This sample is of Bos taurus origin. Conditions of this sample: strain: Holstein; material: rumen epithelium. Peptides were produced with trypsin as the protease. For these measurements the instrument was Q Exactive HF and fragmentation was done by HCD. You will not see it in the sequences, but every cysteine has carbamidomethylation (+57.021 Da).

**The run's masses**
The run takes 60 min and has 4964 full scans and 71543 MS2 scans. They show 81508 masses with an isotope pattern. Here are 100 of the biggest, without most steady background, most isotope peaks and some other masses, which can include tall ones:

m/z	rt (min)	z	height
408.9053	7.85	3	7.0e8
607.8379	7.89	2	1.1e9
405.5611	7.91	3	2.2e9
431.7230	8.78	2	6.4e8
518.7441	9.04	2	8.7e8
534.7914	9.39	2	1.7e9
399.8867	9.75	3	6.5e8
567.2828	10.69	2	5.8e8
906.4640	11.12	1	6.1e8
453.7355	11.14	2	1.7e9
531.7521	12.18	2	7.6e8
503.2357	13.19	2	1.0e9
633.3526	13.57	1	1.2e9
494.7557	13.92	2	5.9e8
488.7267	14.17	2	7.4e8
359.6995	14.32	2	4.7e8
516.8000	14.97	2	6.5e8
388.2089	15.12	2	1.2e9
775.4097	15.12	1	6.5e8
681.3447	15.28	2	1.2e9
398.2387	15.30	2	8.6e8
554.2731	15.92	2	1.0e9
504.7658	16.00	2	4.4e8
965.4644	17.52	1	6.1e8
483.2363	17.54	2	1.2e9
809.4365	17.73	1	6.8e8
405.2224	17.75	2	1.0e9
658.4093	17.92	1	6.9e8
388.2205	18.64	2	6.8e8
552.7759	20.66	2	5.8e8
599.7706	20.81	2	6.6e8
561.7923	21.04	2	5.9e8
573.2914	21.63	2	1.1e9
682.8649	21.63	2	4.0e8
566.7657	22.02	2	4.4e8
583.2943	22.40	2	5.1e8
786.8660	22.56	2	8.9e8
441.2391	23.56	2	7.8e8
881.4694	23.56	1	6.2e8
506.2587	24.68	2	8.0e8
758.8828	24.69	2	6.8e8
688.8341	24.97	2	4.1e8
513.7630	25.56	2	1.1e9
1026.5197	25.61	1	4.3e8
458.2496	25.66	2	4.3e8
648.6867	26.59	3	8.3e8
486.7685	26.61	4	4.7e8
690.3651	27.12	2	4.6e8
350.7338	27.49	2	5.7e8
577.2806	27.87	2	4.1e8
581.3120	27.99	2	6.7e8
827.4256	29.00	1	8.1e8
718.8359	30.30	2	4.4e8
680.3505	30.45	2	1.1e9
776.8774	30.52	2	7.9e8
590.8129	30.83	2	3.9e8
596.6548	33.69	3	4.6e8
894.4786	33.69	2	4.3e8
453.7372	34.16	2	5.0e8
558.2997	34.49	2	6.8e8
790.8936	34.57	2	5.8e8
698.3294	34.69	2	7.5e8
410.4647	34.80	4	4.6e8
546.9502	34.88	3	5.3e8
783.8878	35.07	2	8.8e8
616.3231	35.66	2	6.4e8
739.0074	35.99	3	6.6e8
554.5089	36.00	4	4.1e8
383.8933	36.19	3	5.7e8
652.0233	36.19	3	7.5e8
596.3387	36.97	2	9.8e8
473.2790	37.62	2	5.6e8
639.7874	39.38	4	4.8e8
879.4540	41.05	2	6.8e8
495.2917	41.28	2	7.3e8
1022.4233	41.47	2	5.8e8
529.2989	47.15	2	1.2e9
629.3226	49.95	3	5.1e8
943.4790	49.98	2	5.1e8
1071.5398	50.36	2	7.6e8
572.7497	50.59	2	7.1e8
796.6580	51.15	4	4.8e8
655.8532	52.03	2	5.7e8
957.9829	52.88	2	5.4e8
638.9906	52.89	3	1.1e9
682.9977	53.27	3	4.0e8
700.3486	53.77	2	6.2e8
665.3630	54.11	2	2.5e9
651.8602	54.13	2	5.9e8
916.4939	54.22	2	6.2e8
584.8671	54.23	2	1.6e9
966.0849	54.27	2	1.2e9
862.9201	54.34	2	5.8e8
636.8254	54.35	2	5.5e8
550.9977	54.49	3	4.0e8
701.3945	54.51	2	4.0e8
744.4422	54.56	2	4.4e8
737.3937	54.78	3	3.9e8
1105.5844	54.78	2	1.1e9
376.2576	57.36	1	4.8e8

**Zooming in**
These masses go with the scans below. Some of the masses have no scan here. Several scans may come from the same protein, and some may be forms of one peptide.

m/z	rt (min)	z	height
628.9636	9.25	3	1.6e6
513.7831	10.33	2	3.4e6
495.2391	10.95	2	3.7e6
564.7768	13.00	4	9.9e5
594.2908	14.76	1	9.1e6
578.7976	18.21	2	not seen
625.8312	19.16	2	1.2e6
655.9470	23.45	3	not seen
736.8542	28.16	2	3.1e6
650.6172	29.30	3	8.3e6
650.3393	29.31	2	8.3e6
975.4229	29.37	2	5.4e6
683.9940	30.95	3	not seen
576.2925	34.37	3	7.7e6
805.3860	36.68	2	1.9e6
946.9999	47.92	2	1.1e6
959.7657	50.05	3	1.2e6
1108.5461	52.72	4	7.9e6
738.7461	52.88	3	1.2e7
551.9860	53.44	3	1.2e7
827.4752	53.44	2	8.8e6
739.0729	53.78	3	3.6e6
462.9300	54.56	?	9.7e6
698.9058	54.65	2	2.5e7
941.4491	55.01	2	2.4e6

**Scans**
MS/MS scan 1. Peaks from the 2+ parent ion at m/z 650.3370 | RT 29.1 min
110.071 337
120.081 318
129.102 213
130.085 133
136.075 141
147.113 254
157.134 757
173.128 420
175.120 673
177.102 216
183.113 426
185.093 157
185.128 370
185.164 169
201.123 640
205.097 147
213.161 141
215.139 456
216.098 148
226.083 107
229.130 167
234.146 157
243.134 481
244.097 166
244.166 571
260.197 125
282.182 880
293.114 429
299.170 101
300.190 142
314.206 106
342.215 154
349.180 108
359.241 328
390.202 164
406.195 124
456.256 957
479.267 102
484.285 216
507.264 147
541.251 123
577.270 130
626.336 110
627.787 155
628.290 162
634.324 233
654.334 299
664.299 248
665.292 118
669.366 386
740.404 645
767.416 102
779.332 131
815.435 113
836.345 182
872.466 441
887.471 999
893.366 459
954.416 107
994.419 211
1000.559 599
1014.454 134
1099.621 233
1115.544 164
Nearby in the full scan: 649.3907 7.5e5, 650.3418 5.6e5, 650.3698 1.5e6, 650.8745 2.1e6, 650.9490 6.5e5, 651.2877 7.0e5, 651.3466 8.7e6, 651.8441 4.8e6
Possible identities:
1) ALNEGGLQCIPK, 99%
Labelled peaks: 129.102 -> y_1-H2O, 130.085 -> y_1-NH3, 147.113 -> y_1, 157.134 -> a_2, 185.128 -> b_2, 244.166 -> y_2, 299.170 -> b_3, 815.435 -> y_7, 872.466 -> y_8, 1115.544 -> y_10

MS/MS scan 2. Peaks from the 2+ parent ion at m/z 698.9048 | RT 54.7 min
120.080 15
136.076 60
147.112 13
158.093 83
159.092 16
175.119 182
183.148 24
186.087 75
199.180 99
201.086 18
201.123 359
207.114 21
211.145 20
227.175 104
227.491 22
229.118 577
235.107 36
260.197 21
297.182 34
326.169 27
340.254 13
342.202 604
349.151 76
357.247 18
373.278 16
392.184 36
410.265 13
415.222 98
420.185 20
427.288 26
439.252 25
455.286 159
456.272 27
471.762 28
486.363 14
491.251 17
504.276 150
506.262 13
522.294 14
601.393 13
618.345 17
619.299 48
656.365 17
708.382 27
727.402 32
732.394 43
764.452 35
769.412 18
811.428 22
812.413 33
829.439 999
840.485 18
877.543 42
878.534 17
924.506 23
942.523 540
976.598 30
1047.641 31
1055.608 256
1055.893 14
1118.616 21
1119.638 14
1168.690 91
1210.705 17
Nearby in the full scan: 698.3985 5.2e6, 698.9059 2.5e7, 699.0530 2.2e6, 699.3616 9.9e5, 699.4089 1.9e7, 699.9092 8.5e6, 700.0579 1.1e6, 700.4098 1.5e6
Possible identities:
1) DILILPLDLTDR, 99%
Labelled peaks: 158.093 -> y_1-NH3, 175.119 -> y_1, 183.148 -> int. LP-CO, 199.180 -> int. IL-CO, 201.123 -> a_2, 211.145 -> int. LP, 227.175 -> int. IL, 229.118 -> b_2, 326.169 -> int. PLD, 342.202 -> b_3, 415.222 -> y_7++, 427.288 -> a_4, 439.252 -> int. LPLD, 455.286 -> b_4, 471.762 -> y_8++, 504.276 -> y_4, 619.299 -> y_5, 732.394 -> y_6, 811.428 -> y_7-H2O, 812.413 -> y_7-NH3, 829.439 -> y_7, 924.506 -> y_8-H2O, 942.523 -> y_8, 1055.608 -> y_9, 1168.690 -> y_10

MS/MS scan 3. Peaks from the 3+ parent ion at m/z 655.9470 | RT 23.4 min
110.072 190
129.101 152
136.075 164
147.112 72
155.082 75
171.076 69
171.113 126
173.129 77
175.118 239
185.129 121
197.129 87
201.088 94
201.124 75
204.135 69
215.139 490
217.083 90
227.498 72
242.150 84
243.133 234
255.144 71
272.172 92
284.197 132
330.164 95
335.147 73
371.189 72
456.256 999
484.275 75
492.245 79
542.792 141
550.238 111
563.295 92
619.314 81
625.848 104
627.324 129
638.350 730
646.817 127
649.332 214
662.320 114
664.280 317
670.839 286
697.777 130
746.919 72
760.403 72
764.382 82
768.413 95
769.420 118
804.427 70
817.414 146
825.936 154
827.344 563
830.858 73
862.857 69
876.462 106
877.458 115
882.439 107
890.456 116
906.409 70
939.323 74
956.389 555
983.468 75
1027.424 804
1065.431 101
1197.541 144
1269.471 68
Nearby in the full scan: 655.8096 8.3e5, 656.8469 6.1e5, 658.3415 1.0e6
Possible identities:
1) LETDLYCTHM(ox)DDPSPR, 90%
Labelled peaks: 110.072 -> imm. H, 136.075 -> imm. Y, 175.118 -> y_1, 215.139 -> a_2, 243.133 -> b_2, 255.144 -> y_2-NH3, 272.172 -> y_2, 330.164 -> int. TDL, 335.147 -> y_6-NH3++, 456.256 -> y_4, 697.777 -> y_11++, 906.409 -> y_8-CH4SO
Likely interfering peptide: LGIAEYNSQCR (2+, m/z 655.81): 171.113 -> b_2, 284.197 -> b_3, 484.275 -> b_5, 550.238 -> y_4, 664.280 -> y_5, 827.344 -> y_6, 956.389 -> y_7, 1027.424 -> y_8

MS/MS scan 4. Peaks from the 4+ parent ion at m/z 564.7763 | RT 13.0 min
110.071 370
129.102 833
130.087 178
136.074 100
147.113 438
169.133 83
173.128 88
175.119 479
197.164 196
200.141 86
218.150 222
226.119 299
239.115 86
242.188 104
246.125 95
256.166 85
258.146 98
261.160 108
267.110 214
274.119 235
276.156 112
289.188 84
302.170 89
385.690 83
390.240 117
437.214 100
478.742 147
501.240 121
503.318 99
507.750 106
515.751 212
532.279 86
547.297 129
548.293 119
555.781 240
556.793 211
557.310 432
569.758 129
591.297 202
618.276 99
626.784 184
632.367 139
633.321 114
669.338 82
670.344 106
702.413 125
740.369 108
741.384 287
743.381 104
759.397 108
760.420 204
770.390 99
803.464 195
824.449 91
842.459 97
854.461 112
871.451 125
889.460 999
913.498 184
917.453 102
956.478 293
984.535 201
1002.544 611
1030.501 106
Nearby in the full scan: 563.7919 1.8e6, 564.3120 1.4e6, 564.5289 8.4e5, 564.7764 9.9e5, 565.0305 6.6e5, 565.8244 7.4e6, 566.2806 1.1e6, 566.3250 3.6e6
Possible identities:
1) HEVAKPEMSENAETANKIEK with an M+1 precursor, 65%
2) HEVAKPEMSEN(deam)AETANKIEK, 25%
3) another sequence or form, 10%
A deamidated peptide is hard to tell from a heavier isotope of the unmodified one.
Labelled peaks under the best match: 110.071 -> imm. H, 129.102 -> y_1-H2O, 130.087 -> y_1-NH3, 147.113 -> y_1, 239.115 -> a_2, 258.146 -> y_2-H2O, 267.110 -> b_2, 276.156 -> y_2, 437.214 -> b_4, 547.297 -> b_5-H2O, 569.758 -> b_10++, 618.276 -> b_11-NH3++, 626.784 -> b_11++, 702.413 -> y_6, 803.464 -> y_7

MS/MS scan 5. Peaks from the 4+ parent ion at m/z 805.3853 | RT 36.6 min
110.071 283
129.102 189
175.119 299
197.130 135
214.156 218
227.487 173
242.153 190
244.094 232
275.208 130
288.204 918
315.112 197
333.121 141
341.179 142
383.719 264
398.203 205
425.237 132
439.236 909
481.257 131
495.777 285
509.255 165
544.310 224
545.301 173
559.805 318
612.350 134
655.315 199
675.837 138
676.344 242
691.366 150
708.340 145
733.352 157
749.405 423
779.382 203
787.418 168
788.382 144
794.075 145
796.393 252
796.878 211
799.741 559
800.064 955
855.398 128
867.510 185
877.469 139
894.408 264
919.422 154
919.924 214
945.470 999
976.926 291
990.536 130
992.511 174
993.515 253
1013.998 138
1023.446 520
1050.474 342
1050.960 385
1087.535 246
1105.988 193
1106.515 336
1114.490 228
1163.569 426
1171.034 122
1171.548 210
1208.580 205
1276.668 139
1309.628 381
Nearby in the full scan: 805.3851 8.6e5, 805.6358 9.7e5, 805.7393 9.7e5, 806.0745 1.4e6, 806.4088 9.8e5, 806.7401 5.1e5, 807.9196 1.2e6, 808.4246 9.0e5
Possible identities:
1) ASTRPVHQIQFDEGADDFVDREETADLR with an M+1 precursor, 90%
Labelled peaks: 110.071 -> imm. H, 175.119 -> y_1, 244.094 -> int. GAD, 288.204 -> y_2, 439.236 -> b_8++, 495.777 -> b_9++, 559.805 -> b_10++, 612.350 -> b_6, 675.837 -> y_11++, 676.344 -> y_11++ isotope, 733.352 -> y_12++, 749.405 -> b_7, 877.469 -> b_8, 919.422 -> y_16++, 919.924 -> y_16++ isotope, 976.926 -> y_17++, 990.536 -> b_9, 1050.474 -> y_18++, 1106.515 -> b_20-NH3++, 1114.490 -> y_19++, 1171.034 -> y_20++

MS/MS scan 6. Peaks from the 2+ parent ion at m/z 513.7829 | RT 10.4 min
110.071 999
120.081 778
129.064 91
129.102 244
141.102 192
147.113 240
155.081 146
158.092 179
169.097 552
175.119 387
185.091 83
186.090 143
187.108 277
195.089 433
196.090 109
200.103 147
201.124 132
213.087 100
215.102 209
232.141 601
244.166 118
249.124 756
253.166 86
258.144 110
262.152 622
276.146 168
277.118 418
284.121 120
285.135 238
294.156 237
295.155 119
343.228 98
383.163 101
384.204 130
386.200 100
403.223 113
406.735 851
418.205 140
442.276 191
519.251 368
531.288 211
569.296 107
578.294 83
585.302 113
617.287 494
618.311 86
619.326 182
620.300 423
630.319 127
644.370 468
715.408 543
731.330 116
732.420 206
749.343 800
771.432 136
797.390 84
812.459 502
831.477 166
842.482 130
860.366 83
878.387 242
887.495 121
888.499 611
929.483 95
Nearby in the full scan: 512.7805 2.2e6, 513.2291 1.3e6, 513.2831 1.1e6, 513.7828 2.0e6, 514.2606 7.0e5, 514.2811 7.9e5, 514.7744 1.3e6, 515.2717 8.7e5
Possible identities:
1) VDPAIQQQK, 99%
Labelled peaks: 129.102 -> y_1-H2O, 147.113 -> y_1, 187.108 -> a_2, 215.102 -> b_2, 258.144 -> y_2-NH3, 284.121 -> int. DPA, 386.200 -> y_3-NH3, 406.735 -> y_7++, 531.288 -> y_4, 644.370 -> y_5, 715.408 -> y_6, 812.459 -> y_7
Likely interfering peptide: FEETTADGR (2+, m/z 513.23): 175.119 -> y_1, 232.141 -> y_2, 277.118 -> b_2, 418.205 -> y_4, 519.251 -> y_5, 620.300 -> y_6, 749.343 -> y_7, 878.387 -> y_8

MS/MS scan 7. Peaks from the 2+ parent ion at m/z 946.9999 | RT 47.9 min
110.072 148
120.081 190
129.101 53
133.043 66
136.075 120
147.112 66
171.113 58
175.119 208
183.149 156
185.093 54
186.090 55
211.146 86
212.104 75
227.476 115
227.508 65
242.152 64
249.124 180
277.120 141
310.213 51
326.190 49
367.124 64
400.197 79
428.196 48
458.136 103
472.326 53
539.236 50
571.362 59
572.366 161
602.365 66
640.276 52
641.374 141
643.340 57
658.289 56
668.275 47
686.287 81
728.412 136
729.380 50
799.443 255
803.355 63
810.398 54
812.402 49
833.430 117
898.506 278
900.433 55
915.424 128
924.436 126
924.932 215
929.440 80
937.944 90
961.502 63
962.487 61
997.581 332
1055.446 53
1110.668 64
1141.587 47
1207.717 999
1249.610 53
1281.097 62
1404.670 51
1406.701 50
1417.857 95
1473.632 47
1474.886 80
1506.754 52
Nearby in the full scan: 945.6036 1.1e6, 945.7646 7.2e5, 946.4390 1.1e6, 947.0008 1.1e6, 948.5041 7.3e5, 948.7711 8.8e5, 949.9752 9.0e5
Possible identities:
1) EECGPLPIVVASPQGALR, 99%
Labelled peaks: 133.043 -> imm. C(cam), 171.113 -> int. VA, 175.119 -> y_1, 183.149 -> int. PL-CO, 185.093 -> int. SP, 186.090 -> int. QG, 211.146 -> int. PL, 242.152 -> int. GAL, 310.213 -> int. PIV, 428.196 -> int. CGPL, 458.136 -> b_4-H2O, 641.374 -> y_6, 658.289 -> a_6, 668.275 -> b_6-H2O, 686.287 -> b_6, 728.412 -> y_7, 799.443 -> y_8, 898.506 -> y_9, 997.581 -> y_10, 1110.668 -> y_11, 1207.717 -> y_12, 1417.857 -> y_14, 1474.886 -> y_15

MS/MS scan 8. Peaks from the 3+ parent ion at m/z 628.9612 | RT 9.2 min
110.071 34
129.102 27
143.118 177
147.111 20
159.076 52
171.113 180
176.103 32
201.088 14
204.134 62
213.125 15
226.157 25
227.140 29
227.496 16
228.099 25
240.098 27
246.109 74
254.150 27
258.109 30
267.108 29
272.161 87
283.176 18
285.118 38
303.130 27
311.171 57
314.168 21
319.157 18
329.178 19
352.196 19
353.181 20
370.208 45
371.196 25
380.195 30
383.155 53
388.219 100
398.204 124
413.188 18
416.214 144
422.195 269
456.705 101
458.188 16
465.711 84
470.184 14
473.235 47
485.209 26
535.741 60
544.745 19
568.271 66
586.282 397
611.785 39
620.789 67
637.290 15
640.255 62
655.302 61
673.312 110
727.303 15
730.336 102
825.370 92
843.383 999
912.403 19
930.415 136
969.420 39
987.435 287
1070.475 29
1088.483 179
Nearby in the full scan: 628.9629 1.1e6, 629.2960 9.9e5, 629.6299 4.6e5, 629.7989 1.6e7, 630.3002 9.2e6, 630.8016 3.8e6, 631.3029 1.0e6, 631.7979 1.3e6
Possible identities:
1) HEVAKPEMSENAETANK, 60%
2) another sequence or form, 40%
Labelled peaks: 110.071 -> imm. H, 129.102 -> y_1-H2O, 147.111 -> y_1, 267.108 -> b_2, 416.214 -> y_4-NH3, 730.336 -> y_7-NH3

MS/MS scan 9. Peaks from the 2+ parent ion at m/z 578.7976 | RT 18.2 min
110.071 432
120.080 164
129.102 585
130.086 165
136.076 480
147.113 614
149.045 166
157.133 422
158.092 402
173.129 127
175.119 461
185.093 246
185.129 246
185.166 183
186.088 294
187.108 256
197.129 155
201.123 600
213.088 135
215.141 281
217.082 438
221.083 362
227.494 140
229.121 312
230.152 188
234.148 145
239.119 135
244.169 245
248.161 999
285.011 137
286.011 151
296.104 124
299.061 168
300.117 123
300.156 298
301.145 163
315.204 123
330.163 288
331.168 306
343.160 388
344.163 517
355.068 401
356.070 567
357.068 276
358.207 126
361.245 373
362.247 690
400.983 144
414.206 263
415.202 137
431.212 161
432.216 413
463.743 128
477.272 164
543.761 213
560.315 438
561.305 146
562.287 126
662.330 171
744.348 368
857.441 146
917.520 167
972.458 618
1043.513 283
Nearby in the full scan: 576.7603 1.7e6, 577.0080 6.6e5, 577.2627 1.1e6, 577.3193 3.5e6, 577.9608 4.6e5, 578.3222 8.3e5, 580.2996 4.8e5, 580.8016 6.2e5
Possible identities:
1) LADLEQEGGPK, 99%
Labelled peaks: 129.102 -> y_1-H2O, 130.086 -> y_1-NH3, 147.113 -> y_1, 157.133 -> a_2, 185.129 -> b_2, 244.169 -> y_2, 300.156 -> b_3, 358.207 -> y_4, 744.348 -> y_7, 857.441 -> y_8, 972.458 -> y_9, 1043.513 -> y_10

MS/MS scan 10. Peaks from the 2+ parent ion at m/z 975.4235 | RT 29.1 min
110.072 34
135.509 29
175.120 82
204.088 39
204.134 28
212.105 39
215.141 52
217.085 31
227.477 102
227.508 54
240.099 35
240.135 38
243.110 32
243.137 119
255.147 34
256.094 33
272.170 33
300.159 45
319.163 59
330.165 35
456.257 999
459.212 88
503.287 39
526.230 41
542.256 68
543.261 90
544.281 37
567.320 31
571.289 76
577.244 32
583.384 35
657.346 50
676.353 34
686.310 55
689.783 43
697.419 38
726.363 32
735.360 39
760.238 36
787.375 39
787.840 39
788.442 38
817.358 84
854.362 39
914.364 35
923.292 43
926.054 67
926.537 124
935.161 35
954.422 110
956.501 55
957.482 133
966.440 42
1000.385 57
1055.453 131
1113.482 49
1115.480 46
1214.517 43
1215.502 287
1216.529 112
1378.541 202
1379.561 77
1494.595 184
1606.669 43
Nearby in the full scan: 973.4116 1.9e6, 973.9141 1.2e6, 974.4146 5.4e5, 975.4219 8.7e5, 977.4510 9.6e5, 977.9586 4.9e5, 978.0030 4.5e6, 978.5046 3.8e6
Relative to scan 3, this peptide measures about 15.99 Da lighter. The peaks in common include scan 3's b_2, y_1, y_2 and y_4. Shifted by that mass, divided by the ion's charge: that scan's y_11++ to 689.783.
Possible identities:
1) LETDLYCTHMDDPSPR, 99%
Labelled peaks: 110.072 -> imm. H, 175.120 -> y_1, 215.141 -> a_2, 217.085 -> int. TD, 243.137 -> b_2, 255.147 -> y_2-NH3, 272.170 -> y_2, 330.165 -> int. TDL, 456.257 -> y_4, 459.212 -> b_4, 571.289 -> y_5, 686.310 -> y_6, 689.783 -> y_11++, 735.360 -> b_6, 817.358 -> y_7, 854.362 -> y_14++, 954.422 -> y_8, 1055.453 -> y_9, 1115.480 -> b_9-H2O, 1215.502 -> y_10, 1378.541 -> y_11, 1379.561 -> b_11, 1494.595 -> b_12, 1606.669 -> y_13

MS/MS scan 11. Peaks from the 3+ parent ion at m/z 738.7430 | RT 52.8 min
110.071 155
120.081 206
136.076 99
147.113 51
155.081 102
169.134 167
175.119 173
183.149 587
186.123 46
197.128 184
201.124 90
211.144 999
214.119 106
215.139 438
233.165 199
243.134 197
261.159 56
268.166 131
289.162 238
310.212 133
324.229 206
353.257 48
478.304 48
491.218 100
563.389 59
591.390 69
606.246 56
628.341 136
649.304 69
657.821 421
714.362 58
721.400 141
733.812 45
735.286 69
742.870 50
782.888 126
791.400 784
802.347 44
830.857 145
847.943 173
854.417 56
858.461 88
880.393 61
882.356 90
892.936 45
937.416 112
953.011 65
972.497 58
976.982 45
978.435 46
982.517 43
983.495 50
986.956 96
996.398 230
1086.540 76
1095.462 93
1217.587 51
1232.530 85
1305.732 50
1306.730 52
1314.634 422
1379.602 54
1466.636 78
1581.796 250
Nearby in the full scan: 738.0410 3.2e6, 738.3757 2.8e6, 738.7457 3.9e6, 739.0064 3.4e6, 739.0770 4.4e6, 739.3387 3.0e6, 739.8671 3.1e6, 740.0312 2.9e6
Possible identities:
1) IPVPILPGLPMNNHGNYIVR, 99%
Labelled peaks: 110.071 -> imm. H, 136.076 -> imm. Y, 155.081 -> int. PG, 169.134 -> int. PV-CO, 175.119 -> y_1, 183.149 -> a_2, 197.128 -> int. PV, 211.144 -> b_2, 268.166 -> int. LPG, 310.212 -> b_3, 324.229 -> int. PIL, 478.304 -> int. PILPG, 591.390 -> int. PILPGL, 649.304 -> y_11-NH3++, 657.821 -> y_11++, 714.362 -> y_12++, 721.400 -> y_6, 742.870 -> y_13++, 782.888 -> y_14-NH3++, 791.400 -> y_14++, 847.943 -> y_15++, 858.461 -> y_7, 953.011 -> y_17++, 972.497 -> y_8, 1086.540 -> y_9, 1217.587 -> y_10, 1314.634 -> y_11, 1581.796 -> y_14
Likely interfering peptide: EIVNVGHSFHVNFEDSDNR (3+, m/z 739.01): 243.134 -> b_2, 289.162 -> y_2, 491.218 -> y_4, 606.246 -> y_5, 735.286 -> y_6, 882.356 -> y_7, 983.495 -> b_9, 996.398 -> y_8, 1232.530 -> y_10, 1379.602 -> y_11, 1466.636 -> y_12

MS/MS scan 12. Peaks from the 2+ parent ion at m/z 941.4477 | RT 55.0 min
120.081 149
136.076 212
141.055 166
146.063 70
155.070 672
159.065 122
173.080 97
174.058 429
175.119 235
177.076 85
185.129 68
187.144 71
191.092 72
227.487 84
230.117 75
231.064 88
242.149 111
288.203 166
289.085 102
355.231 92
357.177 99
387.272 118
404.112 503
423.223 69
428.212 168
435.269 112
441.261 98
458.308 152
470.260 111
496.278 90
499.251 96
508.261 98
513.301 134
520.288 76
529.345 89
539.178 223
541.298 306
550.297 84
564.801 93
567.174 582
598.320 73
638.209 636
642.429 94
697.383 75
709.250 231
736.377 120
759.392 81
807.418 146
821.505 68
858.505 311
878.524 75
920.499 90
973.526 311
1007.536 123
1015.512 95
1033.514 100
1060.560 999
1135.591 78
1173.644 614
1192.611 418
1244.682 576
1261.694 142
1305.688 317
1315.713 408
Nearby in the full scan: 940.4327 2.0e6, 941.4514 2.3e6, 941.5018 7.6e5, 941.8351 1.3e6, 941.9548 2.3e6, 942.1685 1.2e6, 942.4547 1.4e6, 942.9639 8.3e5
Possible identities:
1) (ac)-MDDYAALSDSELAAVLR, 99%
Labelled peaks: 136.076 -> imm. Y, 146.063 -> a_1, 174.058 -> b_1, 175.119 -> y_1, 185.129 -> int. AL, 242.149 -> int. AAV, 288.203 -> y_2, 289.085 -> b_2, 355.231 -> int. LAAV, 387.272 -> y_3, 404.112 -> b_3, 458.308 -> y_4, 529.345 -> y_5, 539.178 -> a_4, 567.174 -> b_4, 638.209 -> b_5, 642.429 -> y_6, 709.250 -> b_6, 858.505 -> y_8, 973.526 -> y_9, 1060.560 -> y_10, 1173.644 -> y_11, 1244.682 -> y_12, 1315.713 -> y_13

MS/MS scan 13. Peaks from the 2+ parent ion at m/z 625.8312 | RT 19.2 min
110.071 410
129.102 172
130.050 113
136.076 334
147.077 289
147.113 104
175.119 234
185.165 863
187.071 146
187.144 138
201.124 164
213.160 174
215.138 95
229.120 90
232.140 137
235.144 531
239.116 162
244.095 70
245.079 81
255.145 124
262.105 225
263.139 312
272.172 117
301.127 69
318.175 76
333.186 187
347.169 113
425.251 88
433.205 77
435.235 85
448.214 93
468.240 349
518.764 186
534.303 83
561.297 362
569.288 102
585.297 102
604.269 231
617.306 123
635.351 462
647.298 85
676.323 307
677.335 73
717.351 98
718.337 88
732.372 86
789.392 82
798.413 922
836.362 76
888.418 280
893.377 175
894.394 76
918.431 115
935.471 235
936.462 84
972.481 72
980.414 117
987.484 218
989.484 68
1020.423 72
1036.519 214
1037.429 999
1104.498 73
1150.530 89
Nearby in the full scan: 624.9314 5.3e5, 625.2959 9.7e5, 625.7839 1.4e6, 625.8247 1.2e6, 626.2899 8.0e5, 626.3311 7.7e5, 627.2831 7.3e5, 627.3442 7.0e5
Possible identities:
1) ITTHYTVYPR, 99%
Labelled peaks: 110.071 -> imm. H, 136.076 -> imm. Y, 175.119 -> y_1, 187.144 -> a_2, 215.138 -> b_2, 255.145 -> y_2-NH3, 272.172 -> y_2, 435.235 -> y_3, 468.240 -> y_7++, 518.764 -> y_8++, 534.303 -> y_4, 569.288 -> y_9++, 635.351 -> y_5, 717.351 -> b_6, 798.413 -> y_6, 935.471 -> y_7, 1036.519 -> y_8
Likely interfering peptide: KQNDVFGEADQ (2+, m/z 625.79): 147.077 -> y_1, 262.105 -> y_2, 585.297 -> b_5, 732.372 -> b_6, 789.392 -> b_7, 918.431 -> b_8, 1104.498 -> b_10

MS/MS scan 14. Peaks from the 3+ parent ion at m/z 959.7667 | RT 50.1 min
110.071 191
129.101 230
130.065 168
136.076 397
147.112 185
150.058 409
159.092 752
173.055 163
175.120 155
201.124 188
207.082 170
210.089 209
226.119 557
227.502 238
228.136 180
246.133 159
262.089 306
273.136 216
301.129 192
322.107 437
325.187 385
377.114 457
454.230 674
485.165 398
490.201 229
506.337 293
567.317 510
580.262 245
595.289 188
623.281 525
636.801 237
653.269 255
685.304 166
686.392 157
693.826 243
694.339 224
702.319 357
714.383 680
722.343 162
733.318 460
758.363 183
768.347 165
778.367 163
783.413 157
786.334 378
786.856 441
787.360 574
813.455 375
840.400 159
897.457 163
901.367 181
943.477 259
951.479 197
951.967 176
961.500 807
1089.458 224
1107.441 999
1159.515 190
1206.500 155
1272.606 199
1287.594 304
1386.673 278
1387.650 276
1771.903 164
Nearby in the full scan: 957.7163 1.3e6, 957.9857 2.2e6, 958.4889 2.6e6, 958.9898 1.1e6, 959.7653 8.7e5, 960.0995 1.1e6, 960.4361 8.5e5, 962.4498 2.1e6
Possible identities:
1) TCDIKDPSQNINWVVPEGGGGPAYN(deam)GM, 98%
Labelled peaks: 136.076 -> imm. Y, 150.058 -> y_1, 159.092 -> imm. W, 207.082 -> y_2, 226.119 -> int. GPA, 262.089 -> b_2, 322.107 -> y_3, 377.114 -> b_3, 485.165 -> y_4, 490.201 -> b_4, 580.262 -> b_10++, 636.801 -> b_11++, 653.269 -> y_6, 685.304 -> b_12-NH3++, 693.826 -> b_12++, 733.318 -> b_6, 786.856 -> b_13++, 787.360 -> b_13++ isotope, 1107.441 -> y_12, 1159.515 -> b_10, 1206.500 -> y_13, 1272.606 -> b_11

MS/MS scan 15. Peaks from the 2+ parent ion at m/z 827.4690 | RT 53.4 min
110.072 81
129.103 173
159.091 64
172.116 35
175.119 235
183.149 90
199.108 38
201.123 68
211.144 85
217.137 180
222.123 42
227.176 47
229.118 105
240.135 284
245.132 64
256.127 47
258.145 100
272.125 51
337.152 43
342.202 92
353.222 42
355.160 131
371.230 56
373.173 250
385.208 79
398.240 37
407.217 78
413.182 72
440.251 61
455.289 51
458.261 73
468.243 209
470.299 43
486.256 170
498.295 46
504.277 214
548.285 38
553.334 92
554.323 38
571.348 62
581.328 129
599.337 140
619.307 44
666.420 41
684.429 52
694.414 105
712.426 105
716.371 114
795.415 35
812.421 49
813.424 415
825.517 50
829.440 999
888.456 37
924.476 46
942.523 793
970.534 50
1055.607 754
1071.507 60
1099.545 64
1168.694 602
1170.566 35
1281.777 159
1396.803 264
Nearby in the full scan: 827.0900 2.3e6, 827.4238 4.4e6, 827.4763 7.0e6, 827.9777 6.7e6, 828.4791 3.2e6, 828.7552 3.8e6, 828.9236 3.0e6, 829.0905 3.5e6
Relative to scan 2, this peptide measures about 257.13 Da heavier. Recurring here: scan 2's y_1, y_4, y_5, y_7, y_8, y_9 and y_10. Shifted by that mass: that scan's b_2 to 486.256 (b_4 here), b_3 to 599.337 (b_5 here), b_4 to 712.426 (b_6 here).
Possible identities:
1) EKDILILPLDLTDR, 90%
Labelled peaks: 175.119 -> y_1, 183.149 -> int. LP-CO, 201.123 -> int. DI-CO, 211.144 -> int. LP, 227.176 -> int. IL, 229.118 -> int. DI, 240.135 -> b_2-H2O, 258.145 -> b_2, 342.202 -> int. DIL, 355.160 -> b_3-H2O, 373.173 -> b_3, 455.289 -> int. DILI, 458.261 -> a_4, 468.243 -> b_4-H2O, 470.299 -> int. KDIL, 486.256 -> b_4, 504.277 -> y_4, 571.348 -> a_5, 581.328 -> b_5-H2O, 599.337 -> b_5, 619.307 -> y_5, 684.429 -> a_6, 694.414 -> b_6-H2O, 712.426 -> b_6, 812.421 -> y_7-NH3, 825.517 -> b_7, 829.440 -> y_7, 942.523 -> y_8, 1055.607 -> y_9, 1168.694 -> y_10, 1281.777 -> y_11, 1396.803 -> y_12
Likely interfering peptide: MIQWKPWEPLVEEPPASQWK (3+, m/z 827.09): 245.132 -> b_2, 548.285 -> y_4, 716.371 -> y_6, 813.424 -> y_7, 1071.507 -> y_9, 1099.545 -> b_8

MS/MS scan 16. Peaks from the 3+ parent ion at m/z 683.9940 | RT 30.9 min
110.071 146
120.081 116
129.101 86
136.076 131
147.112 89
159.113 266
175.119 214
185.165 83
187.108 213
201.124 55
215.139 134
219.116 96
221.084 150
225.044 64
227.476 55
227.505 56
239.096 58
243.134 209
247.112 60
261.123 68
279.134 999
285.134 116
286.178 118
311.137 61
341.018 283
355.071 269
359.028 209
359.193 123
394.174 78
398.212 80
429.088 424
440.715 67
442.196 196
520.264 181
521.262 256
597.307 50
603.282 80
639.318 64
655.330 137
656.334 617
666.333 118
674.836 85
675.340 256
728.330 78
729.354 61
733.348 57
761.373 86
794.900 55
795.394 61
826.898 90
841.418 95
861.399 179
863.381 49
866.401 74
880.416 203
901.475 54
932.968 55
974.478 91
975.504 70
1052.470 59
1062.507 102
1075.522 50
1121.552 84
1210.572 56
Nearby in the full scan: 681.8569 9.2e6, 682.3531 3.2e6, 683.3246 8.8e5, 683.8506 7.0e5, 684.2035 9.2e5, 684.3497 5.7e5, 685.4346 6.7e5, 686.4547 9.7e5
Possible identities:
1) QVRDDNLFSLEEEGKDR, 90%
Labelled peaks: 120.081 -> imm. F, 175.119 -> y_1, 728.330 -> b_6, 733.348 -> y_6, 841.418 -> b_7, 1062.507 -> y_9, 1075.522 -> b_9

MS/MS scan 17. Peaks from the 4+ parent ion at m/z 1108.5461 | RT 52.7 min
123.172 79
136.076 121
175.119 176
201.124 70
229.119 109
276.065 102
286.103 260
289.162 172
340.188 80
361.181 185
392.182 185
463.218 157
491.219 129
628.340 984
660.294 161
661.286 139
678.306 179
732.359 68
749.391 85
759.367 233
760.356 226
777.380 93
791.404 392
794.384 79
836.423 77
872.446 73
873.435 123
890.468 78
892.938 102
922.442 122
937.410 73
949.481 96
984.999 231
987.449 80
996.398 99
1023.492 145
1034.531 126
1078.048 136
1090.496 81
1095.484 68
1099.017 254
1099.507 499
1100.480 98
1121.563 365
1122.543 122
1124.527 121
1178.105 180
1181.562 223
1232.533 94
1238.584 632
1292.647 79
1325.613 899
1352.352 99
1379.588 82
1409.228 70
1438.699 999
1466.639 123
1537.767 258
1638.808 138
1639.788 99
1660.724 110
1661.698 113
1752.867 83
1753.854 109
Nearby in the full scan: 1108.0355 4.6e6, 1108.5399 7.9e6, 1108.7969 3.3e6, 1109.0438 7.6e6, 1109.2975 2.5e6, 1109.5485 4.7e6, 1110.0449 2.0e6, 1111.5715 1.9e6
Possible identities:
1) DCTPIEYPKPDGQISFDLLSSVALSGTNHEHDQPAHLTLK, 90%
Labelled peaks: 136.076 -> imm. Y, 276.065 -> b_2, 678.306 -> b_12-H2O++, 892.938 -> y_16++, 949.481 -> y_17++, 984.999 -> y_18++, 1034.531 -> y_19++, 1078.048 -> y_20++, 1121.563 -> y_21++, 1178.105 -> y_22++, 1352.352 -> y_37+++
Likely interfering peptide: DLYANTVLSGGTTMYPGIADR (2+, m/z 1108.03): 175.119 -> y_1, 229.119 -> b_2, 361.181 -> y_3, 392.182 -> b_3, 463.218 -> b_4, 628.340 -> y_6, 777.380 -> b_7, 791.404 -> y_7, 922.442 -> y_8, 1023.492 -> y_9, 1181.562 -> y_11, 1238.584 -> y_12, 1325.613 -> y_13, 1438.699 -> y_14, 1537.767 -> y_15, 1638.808 -> y_16, 1752.867 -> y_17

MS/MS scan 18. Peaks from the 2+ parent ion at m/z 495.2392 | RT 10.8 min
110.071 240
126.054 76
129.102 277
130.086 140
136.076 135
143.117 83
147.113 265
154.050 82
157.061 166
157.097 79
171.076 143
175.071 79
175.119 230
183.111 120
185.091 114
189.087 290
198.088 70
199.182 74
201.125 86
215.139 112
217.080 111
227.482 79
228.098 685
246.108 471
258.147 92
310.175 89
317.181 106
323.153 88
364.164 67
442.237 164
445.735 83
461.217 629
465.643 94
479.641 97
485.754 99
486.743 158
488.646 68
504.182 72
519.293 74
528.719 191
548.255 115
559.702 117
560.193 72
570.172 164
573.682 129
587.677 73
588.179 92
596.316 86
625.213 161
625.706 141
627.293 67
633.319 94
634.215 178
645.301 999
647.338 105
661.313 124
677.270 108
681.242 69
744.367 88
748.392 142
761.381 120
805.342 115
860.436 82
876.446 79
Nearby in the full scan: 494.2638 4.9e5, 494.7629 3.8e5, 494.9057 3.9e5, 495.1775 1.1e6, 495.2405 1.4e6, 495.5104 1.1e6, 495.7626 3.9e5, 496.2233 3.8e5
Possible identities:
1) SSAVPSPCGK, 99%
Labelled peaks: 129.102 -> y_1-H2O, 130.086 -> y_1-NH3, 147.113 -> y_1, 157.061 -> b_2-H2O, 157.097 -> int. PS-CO, 175.071 -> b_2, 185.091 -> int. PS, 228.098 -> b_3-H2O, 246.108 -> b_3, 323.153 -> y_6++, 364.164 -> y_3, 461.217 -> y_4, 548.255 -> y_5, 627.293 -> y_6-H2O, 645.301 -> y_6, 744.367 -> y_7

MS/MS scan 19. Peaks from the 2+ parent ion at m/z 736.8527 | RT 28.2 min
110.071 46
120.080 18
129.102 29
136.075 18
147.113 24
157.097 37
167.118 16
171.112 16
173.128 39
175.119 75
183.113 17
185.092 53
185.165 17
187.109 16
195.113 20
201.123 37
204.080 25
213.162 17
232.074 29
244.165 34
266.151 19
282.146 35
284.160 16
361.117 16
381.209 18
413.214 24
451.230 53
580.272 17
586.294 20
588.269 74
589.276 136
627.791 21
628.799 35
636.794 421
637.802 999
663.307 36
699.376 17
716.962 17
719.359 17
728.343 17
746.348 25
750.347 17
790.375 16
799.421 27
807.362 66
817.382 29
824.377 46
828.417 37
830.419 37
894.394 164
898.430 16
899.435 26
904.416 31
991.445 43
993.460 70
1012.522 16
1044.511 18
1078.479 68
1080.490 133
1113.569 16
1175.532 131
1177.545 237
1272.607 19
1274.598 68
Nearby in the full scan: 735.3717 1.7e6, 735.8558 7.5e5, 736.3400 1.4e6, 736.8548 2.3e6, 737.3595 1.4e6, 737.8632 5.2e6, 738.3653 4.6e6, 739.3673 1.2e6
Possible identities:
1) LSPPSSSASSFSYR, 99%
Labelled peaks: 120.080 -> imm. F, 136.075 -> imm. Y, 173.128 -> a_2, 175.119 -> y_1, 183.113 -> b_2-H2O, 201.123 -> b_2, 282.146 -> int. SPP, 588.269 -> y_11++, 627.791 -> y_12-H2O++, 636.794 -> y_12++, 728.343 -> precursor-NH3++, 746.348 -> y_6, 817.382 -> y_7, 904.416 -> y_8, 991.445 -> y_9, 1078.479 -> y_10, 1175.532 -> y_11

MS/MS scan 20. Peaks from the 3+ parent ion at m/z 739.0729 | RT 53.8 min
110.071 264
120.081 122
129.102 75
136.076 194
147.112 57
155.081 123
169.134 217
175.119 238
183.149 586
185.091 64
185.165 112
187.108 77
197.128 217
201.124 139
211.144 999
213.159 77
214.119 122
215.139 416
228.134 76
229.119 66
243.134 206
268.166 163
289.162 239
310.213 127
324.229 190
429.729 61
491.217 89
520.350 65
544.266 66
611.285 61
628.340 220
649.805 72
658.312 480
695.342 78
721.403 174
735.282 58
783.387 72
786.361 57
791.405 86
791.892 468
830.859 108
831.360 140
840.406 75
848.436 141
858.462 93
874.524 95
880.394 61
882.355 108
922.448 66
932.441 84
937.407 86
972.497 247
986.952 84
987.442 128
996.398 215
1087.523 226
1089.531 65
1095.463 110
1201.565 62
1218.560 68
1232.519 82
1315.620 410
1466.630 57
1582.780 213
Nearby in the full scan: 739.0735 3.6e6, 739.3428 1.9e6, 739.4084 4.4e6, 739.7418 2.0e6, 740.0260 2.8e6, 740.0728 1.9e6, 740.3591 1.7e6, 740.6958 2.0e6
Against scan 11, this peptide measures about 0.99 Da heavier. Recurring here: that scan's b_2, b_3, y_1, y_6, y_7 and y_8. Shifted by that mass, divided by the ion's charge: that scan's y_9 to 1087.523, y_10 to 1218.560, y_11 to 1315.620, y_11++ to 658.312, y_14 to 1582.780.
Possible identities:
1) IPVPILPGLPMN(deam)NHGNYIVR, 95%
Labelled peaks: 110.071 -> imm. H, 136.076 -> imm. Y, 155.081 -> int. PG, 169.134 -> int. PV-CO, 175.119 -> y_1, 183.149 -> a_2, 185.165 -> int. IV-CO, 197.128 -> int. PV, 211.144 -> b_2, 213.159 -> int. IV, 268.166 -> int. LPG, 310.213 -> b_3, 324.229 -> int. PIL, 429.729 -> y_7++, 520.350 -> b_5, 544.266 -> y_9++, 611.285 -> int. PGLPMN(deam), 649.805 -> y_11-NH3++, 658.312 -> y_11++, 721.403 -> y_6, 783.387 -> y_14-NH3++, 791.892 -> y_14++, 848.436 -> y_15++, 858.462 -> y_7, 972.497 -> y_8, 1087.523 -> y_9, 1218.560 -> y_10, 1315.620 -> y_11, 1582.780 -> y_14

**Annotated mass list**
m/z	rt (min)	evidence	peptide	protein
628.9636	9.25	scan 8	HEVAKPEMSENAETANK (uncertain)	LIMA1, if the peptide is right
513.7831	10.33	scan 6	VDPAIQQQK	KRT80 (or a close relative)
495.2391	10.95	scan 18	SSAVPSPCGK	ACADVL
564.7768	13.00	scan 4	HEVAKPEMSENAETANKIEK with an M+1 precursor (uncertain)	LIMA1
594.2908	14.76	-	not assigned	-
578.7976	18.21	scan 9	LADLEQEGGPK	SARG
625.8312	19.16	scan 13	ITTHYTVYPR	ETFDH
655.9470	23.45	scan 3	LETDLYCTHM(ox)DDPSPR	CA12
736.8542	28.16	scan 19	LSPPSSSASSFSYR	EMD
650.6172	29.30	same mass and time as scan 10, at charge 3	LETDLYCTHMDDPSPR	CA12
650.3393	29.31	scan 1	ALNEGGLQCIPK	ETFDH
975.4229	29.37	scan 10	LETDLYCTHMDDPSPR	CA12
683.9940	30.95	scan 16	QVRDDNLFSLEEEGKDR	EMD
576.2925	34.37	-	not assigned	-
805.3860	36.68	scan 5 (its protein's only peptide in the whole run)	ASTRPVHQIQFDEGADDFVDREETADLR with an M+1 precursor	MRPS31 (rests on one peptide)
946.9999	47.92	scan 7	EECGPLPIVVASPQGALR	MRPS5
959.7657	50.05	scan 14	TCDIKDPSQNINWVVPEGGGGPAYN(deam)GM	ETFDH
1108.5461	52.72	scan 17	DCTPIEYPKPDGQISFDLLSSVALSGTNHEHDQPAHLTLK	ETFDH
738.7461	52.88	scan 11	IPVPILPGLPMNNHGNYIVR	ETFDH
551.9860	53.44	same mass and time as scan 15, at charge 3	EKDILILPLDLTDR	DHRS7
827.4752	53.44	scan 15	EKDILILPLDLTDR	DHRS7
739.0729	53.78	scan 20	IPVPILPGLPMN(deam)NHGNYIVR	ETFDH
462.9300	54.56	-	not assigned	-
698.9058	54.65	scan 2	DILILPLDLTDR	DHRS7
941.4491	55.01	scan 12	(ac)-MDDYAALSDSELAAVLR	EMD

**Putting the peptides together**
- Scans 1, 11, 13, 14, 17 and 20: 5 peptides of Electron transfer flavoprotein-ubiquinone oxidoreductase, mitochondrial (ETFDH, Q2KIG0). These scans cover residues 42-51, 156-175, 365-376, 501-540 and 591-617 of its 617 residues.
- Scans 2 and 15: 2 peptides of Dehydrogenase/reductase (SDR family) member 7 (DHRS7, Q24K14). These scans cover residues 102-115 of its 339 residues.
- Scans 12, 16 and 19: 3 peptides of EMD protein (EMD, Q3SX08). These scans cover residues 1-17, 48-61 and 134-150 of its 261 residues.